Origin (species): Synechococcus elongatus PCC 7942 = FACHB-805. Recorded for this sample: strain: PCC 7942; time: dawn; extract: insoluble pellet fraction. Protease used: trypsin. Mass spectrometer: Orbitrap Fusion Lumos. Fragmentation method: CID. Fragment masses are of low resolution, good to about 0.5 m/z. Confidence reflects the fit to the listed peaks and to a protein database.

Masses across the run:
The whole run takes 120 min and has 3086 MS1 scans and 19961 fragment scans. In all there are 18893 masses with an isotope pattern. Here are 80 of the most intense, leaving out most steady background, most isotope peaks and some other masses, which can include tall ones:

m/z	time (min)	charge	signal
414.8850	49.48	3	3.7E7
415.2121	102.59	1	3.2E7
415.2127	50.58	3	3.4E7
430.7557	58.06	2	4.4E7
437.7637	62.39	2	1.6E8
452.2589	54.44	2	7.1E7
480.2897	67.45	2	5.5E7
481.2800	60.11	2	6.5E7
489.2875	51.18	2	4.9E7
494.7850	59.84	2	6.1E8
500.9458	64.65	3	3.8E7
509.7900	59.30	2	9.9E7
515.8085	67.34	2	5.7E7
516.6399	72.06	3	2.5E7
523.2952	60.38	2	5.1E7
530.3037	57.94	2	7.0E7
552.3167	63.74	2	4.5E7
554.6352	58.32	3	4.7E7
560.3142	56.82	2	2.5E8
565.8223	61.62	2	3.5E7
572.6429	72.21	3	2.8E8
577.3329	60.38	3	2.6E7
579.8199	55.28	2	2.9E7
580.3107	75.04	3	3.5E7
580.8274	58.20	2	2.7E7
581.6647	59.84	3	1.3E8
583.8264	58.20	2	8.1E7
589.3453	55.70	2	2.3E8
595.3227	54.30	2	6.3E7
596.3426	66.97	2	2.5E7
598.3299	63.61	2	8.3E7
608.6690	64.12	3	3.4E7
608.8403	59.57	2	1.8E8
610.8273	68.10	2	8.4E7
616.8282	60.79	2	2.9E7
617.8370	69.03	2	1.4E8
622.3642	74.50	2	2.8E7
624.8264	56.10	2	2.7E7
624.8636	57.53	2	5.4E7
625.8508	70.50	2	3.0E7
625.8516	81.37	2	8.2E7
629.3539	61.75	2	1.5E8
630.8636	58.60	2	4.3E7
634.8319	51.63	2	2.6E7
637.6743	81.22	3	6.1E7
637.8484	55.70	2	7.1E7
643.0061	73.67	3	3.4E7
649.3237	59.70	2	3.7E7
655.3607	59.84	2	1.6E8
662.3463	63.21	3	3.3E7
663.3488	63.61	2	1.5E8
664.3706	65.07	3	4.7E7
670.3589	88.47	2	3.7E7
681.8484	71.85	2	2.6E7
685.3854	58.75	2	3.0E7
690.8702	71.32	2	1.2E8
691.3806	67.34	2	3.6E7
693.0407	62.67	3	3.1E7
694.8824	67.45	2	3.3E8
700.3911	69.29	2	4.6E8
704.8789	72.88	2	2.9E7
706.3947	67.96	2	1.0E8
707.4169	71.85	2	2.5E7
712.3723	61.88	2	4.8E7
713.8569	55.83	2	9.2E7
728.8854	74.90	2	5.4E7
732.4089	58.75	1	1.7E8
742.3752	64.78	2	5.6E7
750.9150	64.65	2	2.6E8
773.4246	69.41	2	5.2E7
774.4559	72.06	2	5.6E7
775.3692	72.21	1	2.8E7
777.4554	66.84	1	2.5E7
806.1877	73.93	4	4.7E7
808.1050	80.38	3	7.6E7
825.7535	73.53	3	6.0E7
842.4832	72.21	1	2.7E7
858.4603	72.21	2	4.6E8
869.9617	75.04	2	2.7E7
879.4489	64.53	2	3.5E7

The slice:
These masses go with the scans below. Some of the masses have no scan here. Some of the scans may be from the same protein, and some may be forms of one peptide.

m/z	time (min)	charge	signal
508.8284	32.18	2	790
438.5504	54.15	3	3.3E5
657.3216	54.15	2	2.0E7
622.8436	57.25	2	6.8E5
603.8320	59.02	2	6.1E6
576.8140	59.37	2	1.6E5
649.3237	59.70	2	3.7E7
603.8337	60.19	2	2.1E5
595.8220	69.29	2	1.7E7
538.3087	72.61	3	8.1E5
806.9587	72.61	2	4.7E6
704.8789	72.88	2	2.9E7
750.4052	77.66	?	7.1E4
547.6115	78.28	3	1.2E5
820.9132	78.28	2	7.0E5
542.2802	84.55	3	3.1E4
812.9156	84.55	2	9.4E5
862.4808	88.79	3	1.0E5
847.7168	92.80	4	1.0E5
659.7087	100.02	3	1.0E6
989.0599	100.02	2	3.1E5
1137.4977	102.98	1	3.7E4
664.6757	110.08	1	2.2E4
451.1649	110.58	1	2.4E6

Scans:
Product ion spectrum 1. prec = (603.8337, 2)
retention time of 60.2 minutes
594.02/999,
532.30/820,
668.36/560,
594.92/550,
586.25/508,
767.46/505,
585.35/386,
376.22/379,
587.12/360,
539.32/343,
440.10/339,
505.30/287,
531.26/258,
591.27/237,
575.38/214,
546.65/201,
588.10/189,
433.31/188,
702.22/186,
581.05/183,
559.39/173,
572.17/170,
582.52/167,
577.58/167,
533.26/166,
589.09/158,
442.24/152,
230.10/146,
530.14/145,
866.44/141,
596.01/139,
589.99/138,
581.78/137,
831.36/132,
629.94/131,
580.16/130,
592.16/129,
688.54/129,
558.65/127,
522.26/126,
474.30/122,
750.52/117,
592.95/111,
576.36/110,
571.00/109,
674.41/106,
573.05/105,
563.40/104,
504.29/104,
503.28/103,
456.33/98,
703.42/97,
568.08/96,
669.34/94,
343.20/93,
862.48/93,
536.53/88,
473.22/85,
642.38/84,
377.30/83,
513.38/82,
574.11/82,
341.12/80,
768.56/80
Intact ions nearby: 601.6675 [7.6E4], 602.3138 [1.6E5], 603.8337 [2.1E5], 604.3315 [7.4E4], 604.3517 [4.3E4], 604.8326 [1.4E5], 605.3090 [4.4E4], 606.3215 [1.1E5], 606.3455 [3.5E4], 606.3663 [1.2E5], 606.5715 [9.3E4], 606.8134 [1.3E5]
Fragment ions: y3 668.36, y4 767.46, y1 376.22, b5 539.32, b4 440.10, y2 505.30, y5 866.44, b7 831.36, b5-NH3 522.26, y3 M+1 669.34, y1 M+1 377.30, b3 341.12, y4 M+1 768.56
Best match: NPEVVYEK[TMT6plex] - 99%
From: Small ribosomal subunit protein bS1 (rpsA, P46228)

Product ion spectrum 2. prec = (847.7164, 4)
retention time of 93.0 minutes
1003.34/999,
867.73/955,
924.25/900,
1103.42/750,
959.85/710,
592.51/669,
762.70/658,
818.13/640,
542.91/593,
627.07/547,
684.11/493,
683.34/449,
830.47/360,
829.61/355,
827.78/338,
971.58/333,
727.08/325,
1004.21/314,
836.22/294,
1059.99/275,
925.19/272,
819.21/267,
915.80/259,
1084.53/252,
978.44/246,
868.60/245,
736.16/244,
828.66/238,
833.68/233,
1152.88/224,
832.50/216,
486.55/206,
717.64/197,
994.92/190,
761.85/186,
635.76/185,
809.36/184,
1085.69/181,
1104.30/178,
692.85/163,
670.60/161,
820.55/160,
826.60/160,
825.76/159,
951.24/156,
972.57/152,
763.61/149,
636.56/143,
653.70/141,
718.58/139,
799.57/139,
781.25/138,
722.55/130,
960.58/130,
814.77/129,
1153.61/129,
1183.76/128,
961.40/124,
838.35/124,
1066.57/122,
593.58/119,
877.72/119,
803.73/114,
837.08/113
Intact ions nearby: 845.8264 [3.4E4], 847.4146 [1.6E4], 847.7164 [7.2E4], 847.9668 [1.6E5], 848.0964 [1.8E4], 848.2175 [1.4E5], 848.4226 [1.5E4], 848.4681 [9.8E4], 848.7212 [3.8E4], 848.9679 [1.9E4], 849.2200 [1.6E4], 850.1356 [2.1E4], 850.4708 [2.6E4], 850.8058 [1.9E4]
Fragment ions: y19²⁺ 1003.34, y16²⁺ 867.73, y17²⁺ 924.25, y21²⁺ 1103.42, y18²⁺ 959.85, y15²⁺ 818.13, b7 971.58, b8 1084.53, y22²⁺ 1152.88, y13²⁺ 717.64, b8 M+1 1085.69, b4 670.60, b7 M+1 972.57, b5 799.57, y6 722.55, b9 1183.76, b8-H2O 1066.57, b15²⁺ 877.72
Best match: [TMT6plex]-QQLAEDGLVSLSALVNSQGQLVDAPTVHLR - 99%
From: Ribonuclease J (rnj, Q31M43)

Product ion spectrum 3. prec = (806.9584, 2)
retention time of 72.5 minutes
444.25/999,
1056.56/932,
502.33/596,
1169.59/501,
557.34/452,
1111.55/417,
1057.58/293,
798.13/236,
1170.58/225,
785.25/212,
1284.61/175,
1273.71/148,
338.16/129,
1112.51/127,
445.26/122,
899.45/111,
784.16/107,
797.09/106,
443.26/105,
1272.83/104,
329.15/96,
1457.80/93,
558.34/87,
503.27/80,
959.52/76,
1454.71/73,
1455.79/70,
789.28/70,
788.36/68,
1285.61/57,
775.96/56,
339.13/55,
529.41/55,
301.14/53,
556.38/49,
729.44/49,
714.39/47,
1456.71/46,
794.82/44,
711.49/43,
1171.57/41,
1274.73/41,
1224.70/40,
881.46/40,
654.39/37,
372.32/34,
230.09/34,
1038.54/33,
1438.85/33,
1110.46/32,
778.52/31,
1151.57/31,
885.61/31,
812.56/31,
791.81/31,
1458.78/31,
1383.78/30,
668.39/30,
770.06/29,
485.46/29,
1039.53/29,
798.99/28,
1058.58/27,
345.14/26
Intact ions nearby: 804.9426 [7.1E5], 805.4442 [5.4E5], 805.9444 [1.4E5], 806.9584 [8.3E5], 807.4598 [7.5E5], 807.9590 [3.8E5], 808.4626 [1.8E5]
Fragment ions: b2 444.25, y10 1056.56, y4 502.33, y11 1169.59, b3 557.34, b9 1111.55, y10 M+1 1057.58, p-H2O²⁺ 798.13, y11 M+1 1170.58, y12 1284.61, b9 M+1 1112.51, b2 M+1 445.26, b7 899.45, b1 329.15, b3 M+1 558.34, y4 M+1 503.27, y9 959.52, y12 M+1 1285.61, a3 529.41, a1 301.14, y6 714.39, b5 711.49, b10 1224.70, b7-H2O 881.46, b4 654.39, y10-H2O 1038.54, b12 1438.85, y11-H2O 1151.57, b6 812.56
Best match: [TMT6plex]-VDLPGTSPDLITR - 99%
From: ATP-dependent zinc metalloprotease FtsH (ftsH, Q31PP7)

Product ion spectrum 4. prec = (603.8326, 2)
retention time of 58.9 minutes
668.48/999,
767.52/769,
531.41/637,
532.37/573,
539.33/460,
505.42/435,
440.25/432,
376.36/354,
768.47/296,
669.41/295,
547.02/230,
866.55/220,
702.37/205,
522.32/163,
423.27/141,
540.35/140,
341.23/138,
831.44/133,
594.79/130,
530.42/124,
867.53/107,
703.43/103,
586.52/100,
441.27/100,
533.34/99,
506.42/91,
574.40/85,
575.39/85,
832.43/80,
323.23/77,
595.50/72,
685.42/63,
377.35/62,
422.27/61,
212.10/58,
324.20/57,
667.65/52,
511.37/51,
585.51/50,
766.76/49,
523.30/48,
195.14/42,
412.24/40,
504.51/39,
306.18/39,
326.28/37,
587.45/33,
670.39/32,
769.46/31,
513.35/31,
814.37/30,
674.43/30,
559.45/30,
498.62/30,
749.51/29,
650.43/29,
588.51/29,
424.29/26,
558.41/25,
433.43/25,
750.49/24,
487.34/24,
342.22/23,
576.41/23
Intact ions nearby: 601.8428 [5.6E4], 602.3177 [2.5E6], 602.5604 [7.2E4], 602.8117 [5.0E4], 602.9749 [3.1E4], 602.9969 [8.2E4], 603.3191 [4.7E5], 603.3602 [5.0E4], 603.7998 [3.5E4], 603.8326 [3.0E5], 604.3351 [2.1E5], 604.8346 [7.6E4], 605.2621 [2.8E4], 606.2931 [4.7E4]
The same precursor as scan 1. Recurring here: scan 1's b4, b5, b7, y1, y2, y3, y4 and y5.
Fragment ions: y3 668.48, y4 767.52, b5 539.33, y2 505.42, b4 440.25, y1 376.36, y4 M+1 768.47, y3 M+1 669.41, y7²⁺ 547.02, y5 866.55, b6 702.37, b5-NH3 522.32, b4-NH3 423.27, b5 M+1 540.35, b3 341.23, b7 831.44, p-H2O²⁺ 594.79, y5 M+1 867.53, b6 M+1 703.43, b4 M+1 441.27, y2 M+1 506.42, b7 M+1 832.43, b3-H2O 323.23, b6-NH3 685.42, y1 M+1 377.35, b4-H2O 422.27, b2 212.10, a5 511.37, b5-NH3 M+1 523.30, b2-NH3 195.14, a4 412.24, b7-NH3 814.37, a6 674.43, y4-H2O 749.51, y3-H2O 650.43, b4-NH3 M+1 424.29, y2-H2O 487.34
Best match: NPEVVYEK[TMT6plex] - 99%
From: Small ribosomal subunit protein bS1 (rpsA, P46228)

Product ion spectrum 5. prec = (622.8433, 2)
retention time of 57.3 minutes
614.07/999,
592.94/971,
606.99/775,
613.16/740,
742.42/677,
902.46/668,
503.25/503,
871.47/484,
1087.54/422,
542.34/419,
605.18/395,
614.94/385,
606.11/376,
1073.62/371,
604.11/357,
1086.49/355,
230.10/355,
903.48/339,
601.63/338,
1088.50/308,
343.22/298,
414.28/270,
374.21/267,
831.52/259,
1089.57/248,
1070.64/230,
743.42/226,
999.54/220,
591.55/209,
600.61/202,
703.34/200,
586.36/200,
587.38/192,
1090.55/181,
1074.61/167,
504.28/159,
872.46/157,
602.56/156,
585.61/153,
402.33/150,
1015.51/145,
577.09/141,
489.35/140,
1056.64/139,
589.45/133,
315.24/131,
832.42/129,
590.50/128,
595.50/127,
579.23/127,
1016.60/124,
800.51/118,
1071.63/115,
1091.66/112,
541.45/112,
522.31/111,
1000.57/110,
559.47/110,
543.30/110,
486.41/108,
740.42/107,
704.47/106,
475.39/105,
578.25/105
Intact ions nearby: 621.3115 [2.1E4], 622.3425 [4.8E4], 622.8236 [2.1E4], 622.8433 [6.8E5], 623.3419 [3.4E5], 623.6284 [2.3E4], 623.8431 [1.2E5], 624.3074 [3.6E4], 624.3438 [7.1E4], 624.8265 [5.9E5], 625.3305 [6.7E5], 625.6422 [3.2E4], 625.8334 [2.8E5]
Fragment ions: p-H2O²⁺ 614.07, b5 742.42, y8 902.46, y4 503.25, b6 871.47, b3 542.34, y8 M+1 903.48, b1 343.22, b2 414.28, y3 374.21, y7 831.52, b8 1070.64, b5 M+1 743.42, b7 999.54, y6 703.34, y4 M+1 504.28, b6 M+1 872.46, a1 315.24, y7 M+1 832.42, b8 M+1 1071.63, b7 M+1 1000.57, b3 M+1 543.30, y6 M+1 704.47
Best match: [TMT6plex]-LAQAEEQAR - 99%
From: Diguanylate cyclase (GGDEF domain) with PAS/PAC and GAF sensors (Synpcc7942_2535, Q31K54)

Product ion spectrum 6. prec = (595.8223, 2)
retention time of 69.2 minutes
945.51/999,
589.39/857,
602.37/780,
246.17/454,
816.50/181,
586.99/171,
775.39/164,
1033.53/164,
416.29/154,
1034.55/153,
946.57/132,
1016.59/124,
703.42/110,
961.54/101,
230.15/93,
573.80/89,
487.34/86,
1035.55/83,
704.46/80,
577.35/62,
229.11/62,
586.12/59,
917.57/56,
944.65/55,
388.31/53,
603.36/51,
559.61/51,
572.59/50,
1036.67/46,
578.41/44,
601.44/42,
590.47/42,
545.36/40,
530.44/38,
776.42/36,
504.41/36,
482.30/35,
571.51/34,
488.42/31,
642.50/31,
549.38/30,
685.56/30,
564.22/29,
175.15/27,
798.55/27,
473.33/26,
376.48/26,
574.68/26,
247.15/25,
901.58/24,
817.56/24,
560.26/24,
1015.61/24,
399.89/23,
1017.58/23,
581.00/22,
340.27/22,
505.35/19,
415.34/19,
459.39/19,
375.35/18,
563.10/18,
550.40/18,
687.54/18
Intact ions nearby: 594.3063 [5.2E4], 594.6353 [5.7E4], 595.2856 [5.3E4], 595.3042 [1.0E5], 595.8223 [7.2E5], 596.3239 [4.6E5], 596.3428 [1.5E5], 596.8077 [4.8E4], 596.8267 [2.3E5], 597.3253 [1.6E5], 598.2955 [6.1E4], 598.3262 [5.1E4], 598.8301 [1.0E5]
Fragment ions: b6 945.51, y5 589.39, b3 602.37, y2 246.17, b5 816.50, p-H2O²⁺ 586.99, y7 775.39, b1 416.29, b6 M+1 946.57, b7 1016.59, b4 703.42, b2 487.34, y2-NH3 229.11, a6 917.57, b3 M+1 603.36, y5 M+1 590.47, y7 M+1 776.42, y1 175.15, b5-H2O 798.55, b5 M+1 817.56, b7 M+1 1017.58, a2 459.39, y3 375.35
Best match: [TMT6plex]-WADTLEAR - 99%
From: YbjN domain-containing protein (Synpcc7942_1412, Q31NC7)

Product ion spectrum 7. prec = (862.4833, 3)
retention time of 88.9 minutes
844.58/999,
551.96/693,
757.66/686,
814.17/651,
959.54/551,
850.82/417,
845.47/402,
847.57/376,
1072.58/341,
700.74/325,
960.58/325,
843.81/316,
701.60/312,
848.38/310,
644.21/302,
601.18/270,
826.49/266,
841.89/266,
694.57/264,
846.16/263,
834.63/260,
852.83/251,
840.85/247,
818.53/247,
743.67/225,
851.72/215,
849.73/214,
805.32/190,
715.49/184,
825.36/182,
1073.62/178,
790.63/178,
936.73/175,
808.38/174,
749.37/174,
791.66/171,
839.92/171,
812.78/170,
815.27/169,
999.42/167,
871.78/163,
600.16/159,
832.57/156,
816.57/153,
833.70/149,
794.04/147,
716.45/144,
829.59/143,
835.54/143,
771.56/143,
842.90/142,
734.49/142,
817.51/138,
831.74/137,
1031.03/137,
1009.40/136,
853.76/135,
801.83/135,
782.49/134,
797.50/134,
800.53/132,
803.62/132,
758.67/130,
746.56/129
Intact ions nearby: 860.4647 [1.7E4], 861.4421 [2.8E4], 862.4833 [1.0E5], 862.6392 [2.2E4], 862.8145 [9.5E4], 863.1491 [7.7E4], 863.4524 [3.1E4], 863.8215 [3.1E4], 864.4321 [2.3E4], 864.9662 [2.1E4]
Fragment ions: y8 844.58, b9²⁺ 551.96, b13²⁺ 757.66, b14²⁺ 814.17, y9 959.54, y8 M+1 845.47, y10 1072.58, b12²⁺ 700.74, y9 M+1 960.58, b11²⁺ or y6 644.21, y7 715.49, y10 M+1 1073.62, b15²⁺ 871.78
Best match: [TMT6plex]-RTPGFAGADLANLLN[Deamidated]EAAILTAR - 30%
From: ATP-dependent zinc metalloprotease FtsH (ftsH, Q31PP7), if the peptide is right

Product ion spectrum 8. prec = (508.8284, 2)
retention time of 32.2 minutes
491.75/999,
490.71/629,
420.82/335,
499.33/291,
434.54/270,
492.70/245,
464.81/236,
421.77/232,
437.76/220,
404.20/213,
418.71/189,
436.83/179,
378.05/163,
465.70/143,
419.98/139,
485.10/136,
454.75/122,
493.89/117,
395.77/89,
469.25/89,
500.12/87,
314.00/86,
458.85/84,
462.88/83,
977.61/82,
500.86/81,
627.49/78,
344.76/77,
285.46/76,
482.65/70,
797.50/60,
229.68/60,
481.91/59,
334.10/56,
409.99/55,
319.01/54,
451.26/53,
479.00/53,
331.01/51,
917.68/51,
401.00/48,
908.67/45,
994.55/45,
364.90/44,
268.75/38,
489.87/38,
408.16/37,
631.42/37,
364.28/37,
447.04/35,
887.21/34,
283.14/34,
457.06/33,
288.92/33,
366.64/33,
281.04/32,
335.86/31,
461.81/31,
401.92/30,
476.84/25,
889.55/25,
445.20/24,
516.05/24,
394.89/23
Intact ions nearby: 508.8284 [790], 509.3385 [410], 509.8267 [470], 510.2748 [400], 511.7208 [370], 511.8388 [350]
Fragment ions: nothing assigned
Best match: none found

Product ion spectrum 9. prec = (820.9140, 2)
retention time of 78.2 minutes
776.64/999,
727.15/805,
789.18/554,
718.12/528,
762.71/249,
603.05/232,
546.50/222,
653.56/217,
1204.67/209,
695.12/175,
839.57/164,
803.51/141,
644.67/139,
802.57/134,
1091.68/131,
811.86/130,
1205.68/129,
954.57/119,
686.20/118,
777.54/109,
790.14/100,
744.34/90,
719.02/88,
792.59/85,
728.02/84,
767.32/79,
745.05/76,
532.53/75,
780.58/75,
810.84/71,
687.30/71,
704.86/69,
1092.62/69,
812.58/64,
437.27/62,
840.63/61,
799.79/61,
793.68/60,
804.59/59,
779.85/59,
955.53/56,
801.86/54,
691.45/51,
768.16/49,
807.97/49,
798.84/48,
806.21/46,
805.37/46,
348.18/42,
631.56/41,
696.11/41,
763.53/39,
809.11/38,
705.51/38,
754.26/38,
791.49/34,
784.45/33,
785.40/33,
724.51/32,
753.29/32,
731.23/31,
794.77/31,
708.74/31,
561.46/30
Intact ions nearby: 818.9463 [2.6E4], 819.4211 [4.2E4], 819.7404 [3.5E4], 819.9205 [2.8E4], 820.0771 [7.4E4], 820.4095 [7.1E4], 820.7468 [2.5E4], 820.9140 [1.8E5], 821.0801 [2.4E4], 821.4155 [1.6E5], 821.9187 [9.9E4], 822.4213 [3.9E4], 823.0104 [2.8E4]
Fragment ions: b11²⁺ 776.64, b10²⁺ 727.15, b10-H2O²⁺ 718.12, b8²⁺ 603.05, b7²⁺ 546.50, b9²⁺ 653.56, b8 1204.67, b5 839.57, y7 802.57, b7 1091.68, p-H2O²⁺ 811.86, b8 M+1 1205.68, b6 954.57, b7 M+1 1092.62, y4 437.27, b5 M+1 840.63, b6 M+1 955.53, y7-H2O 784.45, b4 724.51, b3 561.46
Best match: [TMT6plex]-FALYDDHITM[Oxidation]VA - 99%
From: YbjN domain-containing protein (Synpcc7942_1412, Q31NC7)

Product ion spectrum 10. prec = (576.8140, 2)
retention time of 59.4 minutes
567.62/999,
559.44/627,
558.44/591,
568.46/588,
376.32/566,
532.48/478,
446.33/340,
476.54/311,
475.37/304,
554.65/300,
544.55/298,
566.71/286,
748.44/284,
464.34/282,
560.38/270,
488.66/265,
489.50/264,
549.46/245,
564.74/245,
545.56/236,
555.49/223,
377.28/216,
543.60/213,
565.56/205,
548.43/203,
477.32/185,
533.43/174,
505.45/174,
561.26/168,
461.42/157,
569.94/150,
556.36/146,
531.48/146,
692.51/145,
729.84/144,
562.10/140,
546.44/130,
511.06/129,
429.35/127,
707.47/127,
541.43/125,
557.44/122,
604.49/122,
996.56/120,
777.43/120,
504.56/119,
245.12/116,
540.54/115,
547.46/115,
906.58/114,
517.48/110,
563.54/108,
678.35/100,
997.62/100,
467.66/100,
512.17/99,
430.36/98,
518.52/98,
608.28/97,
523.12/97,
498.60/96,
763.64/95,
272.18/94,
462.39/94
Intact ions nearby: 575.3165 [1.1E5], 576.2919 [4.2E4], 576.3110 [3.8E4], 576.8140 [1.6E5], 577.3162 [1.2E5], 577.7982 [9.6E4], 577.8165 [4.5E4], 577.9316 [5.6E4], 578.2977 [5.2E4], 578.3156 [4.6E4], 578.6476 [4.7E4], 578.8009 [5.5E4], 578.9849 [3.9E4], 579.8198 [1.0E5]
Fragment ions: p-H2O²⁺ 567.62, b2 446.33, y4 461.42, b4 692.51, y6 707.47, y5 608.28, y2-NH3 272.18
Best match: [TMT6plex]-SEVFATNR - 90%
From: Small ribosomal subunit protein bS1 (rpsA, P46228)

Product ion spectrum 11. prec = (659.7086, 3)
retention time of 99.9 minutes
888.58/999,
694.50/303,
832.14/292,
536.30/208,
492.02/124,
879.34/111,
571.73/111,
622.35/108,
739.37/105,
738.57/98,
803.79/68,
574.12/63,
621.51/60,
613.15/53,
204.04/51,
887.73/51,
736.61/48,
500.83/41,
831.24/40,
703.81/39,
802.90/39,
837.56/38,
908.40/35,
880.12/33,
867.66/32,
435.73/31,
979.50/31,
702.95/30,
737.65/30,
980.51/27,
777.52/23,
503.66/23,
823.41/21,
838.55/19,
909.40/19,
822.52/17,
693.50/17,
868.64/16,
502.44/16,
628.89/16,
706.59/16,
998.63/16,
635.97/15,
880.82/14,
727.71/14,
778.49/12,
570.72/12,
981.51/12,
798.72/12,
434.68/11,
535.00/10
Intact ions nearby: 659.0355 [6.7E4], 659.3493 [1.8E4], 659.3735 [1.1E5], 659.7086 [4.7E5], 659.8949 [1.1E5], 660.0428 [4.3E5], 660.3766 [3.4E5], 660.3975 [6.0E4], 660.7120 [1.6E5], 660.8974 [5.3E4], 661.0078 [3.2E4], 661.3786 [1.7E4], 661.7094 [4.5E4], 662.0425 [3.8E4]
Fragment ions: b16-H2O²⁺ 879.34, b13²⁺ 738.57, b11²⁺ 621.51, y7 736.61, y8 837.56, y9 908.40, b7-H2O 867.66, y10 979.50, b12²⁺ 702.95, y8 M+1 838.55, y9 M+1 909.40, b7-H2O M+1 868.64
Best match: [TMT6plex]-AITLVASIAATYAEGLPS - 90%
From: YbjN domain-containing protein (Synpcc7942_1412, Q31NC7)

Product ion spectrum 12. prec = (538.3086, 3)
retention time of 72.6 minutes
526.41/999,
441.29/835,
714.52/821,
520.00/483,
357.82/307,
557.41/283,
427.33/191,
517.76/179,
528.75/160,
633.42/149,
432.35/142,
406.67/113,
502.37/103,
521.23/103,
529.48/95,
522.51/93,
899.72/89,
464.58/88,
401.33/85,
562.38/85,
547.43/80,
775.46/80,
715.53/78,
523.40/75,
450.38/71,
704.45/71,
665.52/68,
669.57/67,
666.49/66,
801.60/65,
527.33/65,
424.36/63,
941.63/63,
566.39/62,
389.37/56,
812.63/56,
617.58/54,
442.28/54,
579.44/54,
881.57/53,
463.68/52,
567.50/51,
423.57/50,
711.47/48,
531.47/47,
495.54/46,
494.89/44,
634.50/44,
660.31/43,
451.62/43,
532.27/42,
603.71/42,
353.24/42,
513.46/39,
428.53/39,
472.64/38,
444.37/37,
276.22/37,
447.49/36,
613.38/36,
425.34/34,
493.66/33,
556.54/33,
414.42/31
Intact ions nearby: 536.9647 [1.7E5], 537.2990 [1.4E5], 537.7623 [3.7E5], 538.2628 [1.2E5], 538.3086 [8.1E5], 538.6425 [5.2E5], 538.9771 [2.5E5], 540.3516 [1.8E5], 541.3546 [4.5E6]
The same neutral mass as scan 3, at another charge and at about the same time. Recurring here: scan 3's b2, b3, b5, b6, b7, y4 and y6.
Fragment ions: b7-H2O²⁺ 441.29, y6 714.52, y10-H2O²⁺ 520.00, y6²⁺ 357.82, b3 557.41, y10²⁺ 528.75, b6²⁺ 406.67, y4 502.37, b7 899.72, y7²⁺ 401.33, y6 M+1 715.53, y7 801.60, y3 389.37, b6 812.63, b5 711.47, b2 444.37, y2 276.22
Best match: [TMT6plex]-VDLPGTSPDLITR - 99%
From: ATP-dependent zinc metalloprotease FtsH (ftsH, Q31PP7)

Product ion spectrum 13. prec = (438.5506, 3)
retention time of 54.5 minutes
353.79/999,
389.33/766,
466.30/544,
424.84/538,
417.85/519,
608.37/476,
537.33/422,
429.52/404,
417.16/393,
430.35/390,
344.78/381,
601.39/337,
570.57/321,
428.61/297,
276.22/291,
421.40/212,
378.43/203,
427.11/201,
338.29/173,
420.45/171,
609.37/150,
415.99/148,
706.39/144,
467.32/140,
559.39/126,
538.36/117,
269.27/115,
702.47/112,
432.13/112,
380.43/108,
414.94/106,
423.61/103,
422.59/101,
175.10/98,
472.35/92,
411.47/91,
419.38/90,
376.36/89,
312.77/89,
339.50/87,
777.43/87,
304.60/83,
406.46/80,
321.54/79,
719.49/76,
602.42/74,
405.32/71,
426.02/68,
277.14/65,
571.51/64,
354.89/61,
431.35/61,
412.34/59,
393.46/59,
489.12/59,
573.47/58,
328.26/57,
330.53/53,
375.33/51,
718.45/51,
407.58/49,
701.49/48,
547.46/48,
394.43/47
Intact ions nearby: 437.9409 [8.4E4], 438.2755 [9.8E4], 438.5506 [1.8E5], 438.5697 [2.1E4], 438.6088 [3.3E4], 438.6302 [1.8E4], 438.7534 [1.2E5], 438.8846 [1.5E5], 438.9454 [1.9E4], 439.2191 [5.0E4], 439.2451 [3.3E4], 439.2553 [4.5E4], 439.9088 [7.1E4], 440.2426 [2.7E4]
Fragment ions: b4²⁺ 353.79, b5²⁺ 389.33, y3 466.30, b6²⁺ 424.84, y5 608.37, y4 537.33, b4-H2O²⁺ 344.78, b8²⁺ 570.57, y6²⁺ 378.43, y2 338.29, y5 M+1 609.37, b6-H2O²⁺ 415.99, b4 706.39, y3 M+1 467.32, b3 559.39, y4 M+1 538.36, y4²⁺ 269.27, b5-H2O²⁺ 380.43, y1 175.10, b5 777.43, y5²⁺ 304.60
Best match: [TMT6plex]-AEEM[Oxidation]AAQYR - 99%
From: Small ribosomal subunit protein bS1 (rpsA, P46228)

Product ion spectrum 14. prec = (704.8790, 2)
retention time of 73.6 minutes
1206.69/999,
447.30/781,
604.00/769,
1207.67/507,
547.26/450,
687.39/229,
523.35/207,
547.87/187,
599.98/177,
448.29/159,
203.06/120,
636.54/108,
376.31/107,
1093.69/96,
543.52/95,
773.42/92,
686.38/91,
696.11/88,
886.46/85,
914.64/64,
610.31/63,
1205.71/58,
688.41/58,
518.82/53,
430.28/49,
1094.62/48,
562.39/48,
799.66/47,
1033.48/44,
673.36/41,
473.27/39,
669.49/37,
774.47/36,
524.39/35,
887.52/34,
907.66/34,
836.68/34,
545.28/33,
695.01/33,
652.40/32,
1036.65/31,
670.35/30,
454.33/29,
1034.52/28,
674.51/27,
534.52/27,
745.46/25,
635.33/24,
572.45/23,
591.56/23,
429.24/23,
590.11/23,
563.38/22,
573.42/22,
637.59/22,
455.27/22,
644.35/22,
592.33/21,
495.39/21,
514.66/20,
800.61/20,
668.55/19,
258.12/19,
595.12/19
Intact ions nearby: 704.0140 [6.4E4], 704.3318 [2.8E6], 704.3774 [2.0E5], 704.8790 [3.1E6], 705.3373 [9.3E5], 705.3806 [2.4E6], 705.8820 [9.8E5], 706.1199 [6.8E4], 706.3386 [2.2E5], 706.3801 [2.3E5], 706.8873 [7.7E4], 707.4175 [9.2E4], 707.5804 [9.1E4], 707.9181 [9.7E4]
Fragment ions: b10 1206.69, b10 M+1 1207.67, y2 203.06, b9 1093.69, p-H2O²⁺ 696.11, b2 430.28, b9 M+1 1094.62, b5 673.36, a3 473.27, b7 907.66, b8 1036.65, b4 572.45
Best match: [TMT6plex]-SIAATYAEGLPS - 99%
From: YbjN domain-containing protein (Synpcc7942_1412, Q31NC7)

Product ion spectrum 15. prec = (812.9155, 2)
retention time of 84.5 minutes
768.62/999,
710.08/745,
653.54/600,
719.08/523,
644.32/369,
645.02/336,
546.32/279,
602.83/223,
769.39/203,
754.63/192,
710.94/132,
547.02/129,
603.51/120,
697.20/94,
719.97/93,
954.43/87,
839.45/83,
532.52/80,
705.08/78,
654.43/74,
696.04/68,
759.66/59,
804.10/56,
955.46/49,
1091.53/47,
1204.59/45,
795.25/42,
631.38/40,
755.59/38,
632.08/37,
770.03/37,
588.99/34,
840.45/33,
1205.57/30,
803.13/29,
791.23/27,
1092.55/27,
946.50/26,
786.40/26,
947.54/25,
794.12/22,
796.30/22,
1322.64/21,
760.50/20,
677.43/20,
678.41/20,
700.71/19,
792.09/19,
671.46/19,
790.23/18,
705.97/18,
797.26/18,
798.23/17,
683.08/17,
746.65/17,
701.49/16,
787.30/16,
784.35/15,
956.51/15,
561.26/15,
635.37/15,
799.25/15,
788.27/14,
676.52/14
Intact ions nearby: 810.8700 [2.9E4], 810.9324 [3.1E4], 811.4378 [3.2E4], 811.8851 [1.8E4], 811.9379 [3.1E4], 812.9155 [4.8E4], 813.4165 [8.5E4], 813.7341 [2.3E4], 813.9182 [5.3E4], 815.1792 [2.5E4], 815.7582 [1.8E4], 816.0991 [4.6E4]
Relative to scan 9, this peptide measures about 16.00 Da lighter. Shared peaks include scan 9's b5, b6, b7, b7²⁺, b8, b8²⁺ and b9²⁺. Moved by the same mass, divided by the ion's charge: that scan's b10²⁺ to 719.08, b11²⁺ to 768.62, y7 to 786.40.
Fragment ions: b11²⁺ 768.62, b9²⁺ 653.54, b10²⁺ 719.08, b7²⁺ 546.32, b8²⁺ 602.83, b6 954.43, b5 839.45, p-H2O²⁺ 804.10, b6 M+1 955.46, b7 1091.53, b8 1204.59, b5 M+1 840.45, b8 M+1 1205.57, b7 M+1 1092.55, y7 786.40, y7 M+1 787.30
Best match: [TMT6plex]-FALYDDHITMVA - 99%
From: YbjN domain-containing protein (Synpcc7942_1412, Q31NC7)

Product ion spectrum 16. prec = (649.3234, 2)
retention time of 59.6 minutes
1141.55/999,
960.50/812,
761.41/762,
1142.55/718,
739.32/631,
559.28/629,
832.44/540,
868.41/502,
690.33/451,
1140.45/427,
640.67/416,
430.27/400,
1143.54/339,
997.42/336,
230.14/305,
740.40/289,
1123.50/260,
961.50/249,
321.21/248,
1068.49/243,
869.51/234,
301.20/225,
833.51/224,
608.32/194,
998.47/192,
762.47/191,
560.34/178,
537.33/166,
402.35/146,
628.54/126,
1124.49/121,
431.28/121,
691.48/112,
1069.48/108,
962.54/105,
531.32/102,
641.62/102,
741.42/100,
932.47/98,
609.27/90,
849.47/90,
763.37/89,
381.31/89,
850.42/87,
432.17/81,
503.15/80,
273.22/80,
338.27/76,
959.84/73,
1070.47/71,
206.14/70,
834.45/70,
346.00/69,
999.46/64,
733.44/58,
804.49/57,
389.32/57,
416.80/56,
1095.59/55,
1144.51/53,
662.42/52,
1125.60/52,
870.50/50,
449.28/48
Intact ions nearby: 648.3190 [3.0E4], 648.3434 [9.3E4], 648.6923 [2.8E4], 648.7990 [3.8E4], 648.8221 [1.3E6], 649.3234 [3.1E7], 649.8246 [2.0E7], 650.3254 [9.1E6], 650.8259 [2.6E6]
Against scan 13, the neutral mass is about 16.00 Da lighter. The peaks in common include scan 13's b3, y2, y4 and y5. Moved by the same mass: that scan's b4 to 690.33, b5 to 761.41.
Fragment ions: b7 960.50, b5 761.41, y6 739.32, b3 559.28, b6 832.44, y7 868.41, b4 690.33, p-H2O²⁺ 640.67, b2 430.27, y8 997.42, y6 M+1 740.40, b8 1123.50, b7 M+1 961.50, y2-NH3 321.21, y7 M+1 869.51, b1 301.20, b6 M+1 833.51, y5 608.32, y8 M+1 998.47, b5 M+1 762.47, b3 M+1 560.34, y4 537.33, a2 402.35, b8 M+1 1124.49, b2 M+1 431.28, b4 M+1 691.48, a3 531.32, a7 932.47, y5 M+1 609.27, a1 273.22, y2 338.27, a5 733.44, a6 804.49, a8 1095.59, a4 662.42, y3-NH3 449.28
Best match: [TMT6plex]-AEEMAAQYR - 99%
From: Small ribosomal subunit protein bS1 (rpsA, P46228)

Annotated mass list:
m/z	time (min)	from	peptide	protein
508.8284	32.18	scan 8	no label	-
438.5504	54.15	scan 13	[TMT6plex]-AEEM[Oxidation]AAQYR	rpsA
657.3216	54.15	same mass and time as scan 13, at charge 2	[TMT6plex]-AEEM[Oxidation]AAQYR	rpsA
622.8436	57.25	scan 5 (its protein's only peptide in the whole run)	[TMT6plex]-LAQAEEQAR	Diguanylate cyclase (GGDEF domain) with PAS/PAC and GAF sensors (Q31K54) (rests on one peptide)
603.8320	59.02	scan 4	NPEVVYEK[TMT6plex]	rpsA
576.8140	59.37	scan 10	[TMT6plex]-SEVFATNR	rpsA
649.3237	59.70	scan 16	[TMT6plex]-AEEMAAQYR	rpsA
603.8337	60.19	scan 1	NPEVVYEK[TMT6plex]	rpsA
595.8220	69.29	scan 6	[TMT6plex]-WADTLEAR	YbjN domain-containing protein (Q31NC7)
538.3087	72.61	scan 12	[TMT6plex]-VDLPGTSPDLITR	ftsH
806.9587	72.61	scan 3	[TMT6plex]-VDLPGTSPDLITR	ftsH
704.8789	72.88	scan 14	[TMT6plex]-SIAATYAEGLPS	YbjN domain-containing protein (Q31NC7)
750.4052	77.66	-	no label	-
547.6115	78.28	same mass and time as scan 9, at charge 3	[TMT6plex]-FALYDDHITM[Oxidation]VA	YbjN domain-containing protein (Q31NC7)
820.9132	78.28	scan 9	[TMT6plex]-FALYDDHITM[Oxidation]VA	YbjN domain-containing protein (Q31NC7)
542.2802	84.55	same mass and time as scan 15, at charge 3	[TMT6plex]-FALYDDHITMVA	YbjN domain-containing protein (Q31NC7)
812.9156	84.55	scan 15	[TMT6plex]-FALYDDHITMVA	YbjN domain-containing protein (Q31NC7)
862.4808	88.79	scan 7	[TMT6plex]-RTPGFAGADLANLLN[Deamidated]EAAILTAR (only a guess)	ftsH, if the peptide is right
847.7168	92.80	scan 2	[TMT6plex]-QQLAEDGLVSLSALVNSQGQLVDAPTVHLR	rnj
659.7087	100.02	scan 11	[TMT6plex]-AITLVASIAATYAEGLPS	YbjN domain-containing protein (Q31NC7)
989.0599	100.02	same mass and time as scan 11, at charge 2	[TMT6plex]-AITLVASIAATYAEGLPS	YbjN domain-containing protein (Q31NC7)
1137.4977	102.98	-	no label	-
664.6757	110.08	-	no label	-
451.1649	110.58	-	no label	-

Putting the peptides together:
- Scans 1, 4, 10, 13 and 16: 3 peptides of Small ribosomal subunit protein bS1 (rpsA, P46228). These scans cover residues 124-131 and 277-293 of its 307 residues.
- Scans 6, 9, 11, 14 and 15: 4 peptides of YbjN domain-containing protein (Synpcc7942_1412, Q31NC7). These scans cover residues 98-117 and 132-149 of its 149 residues.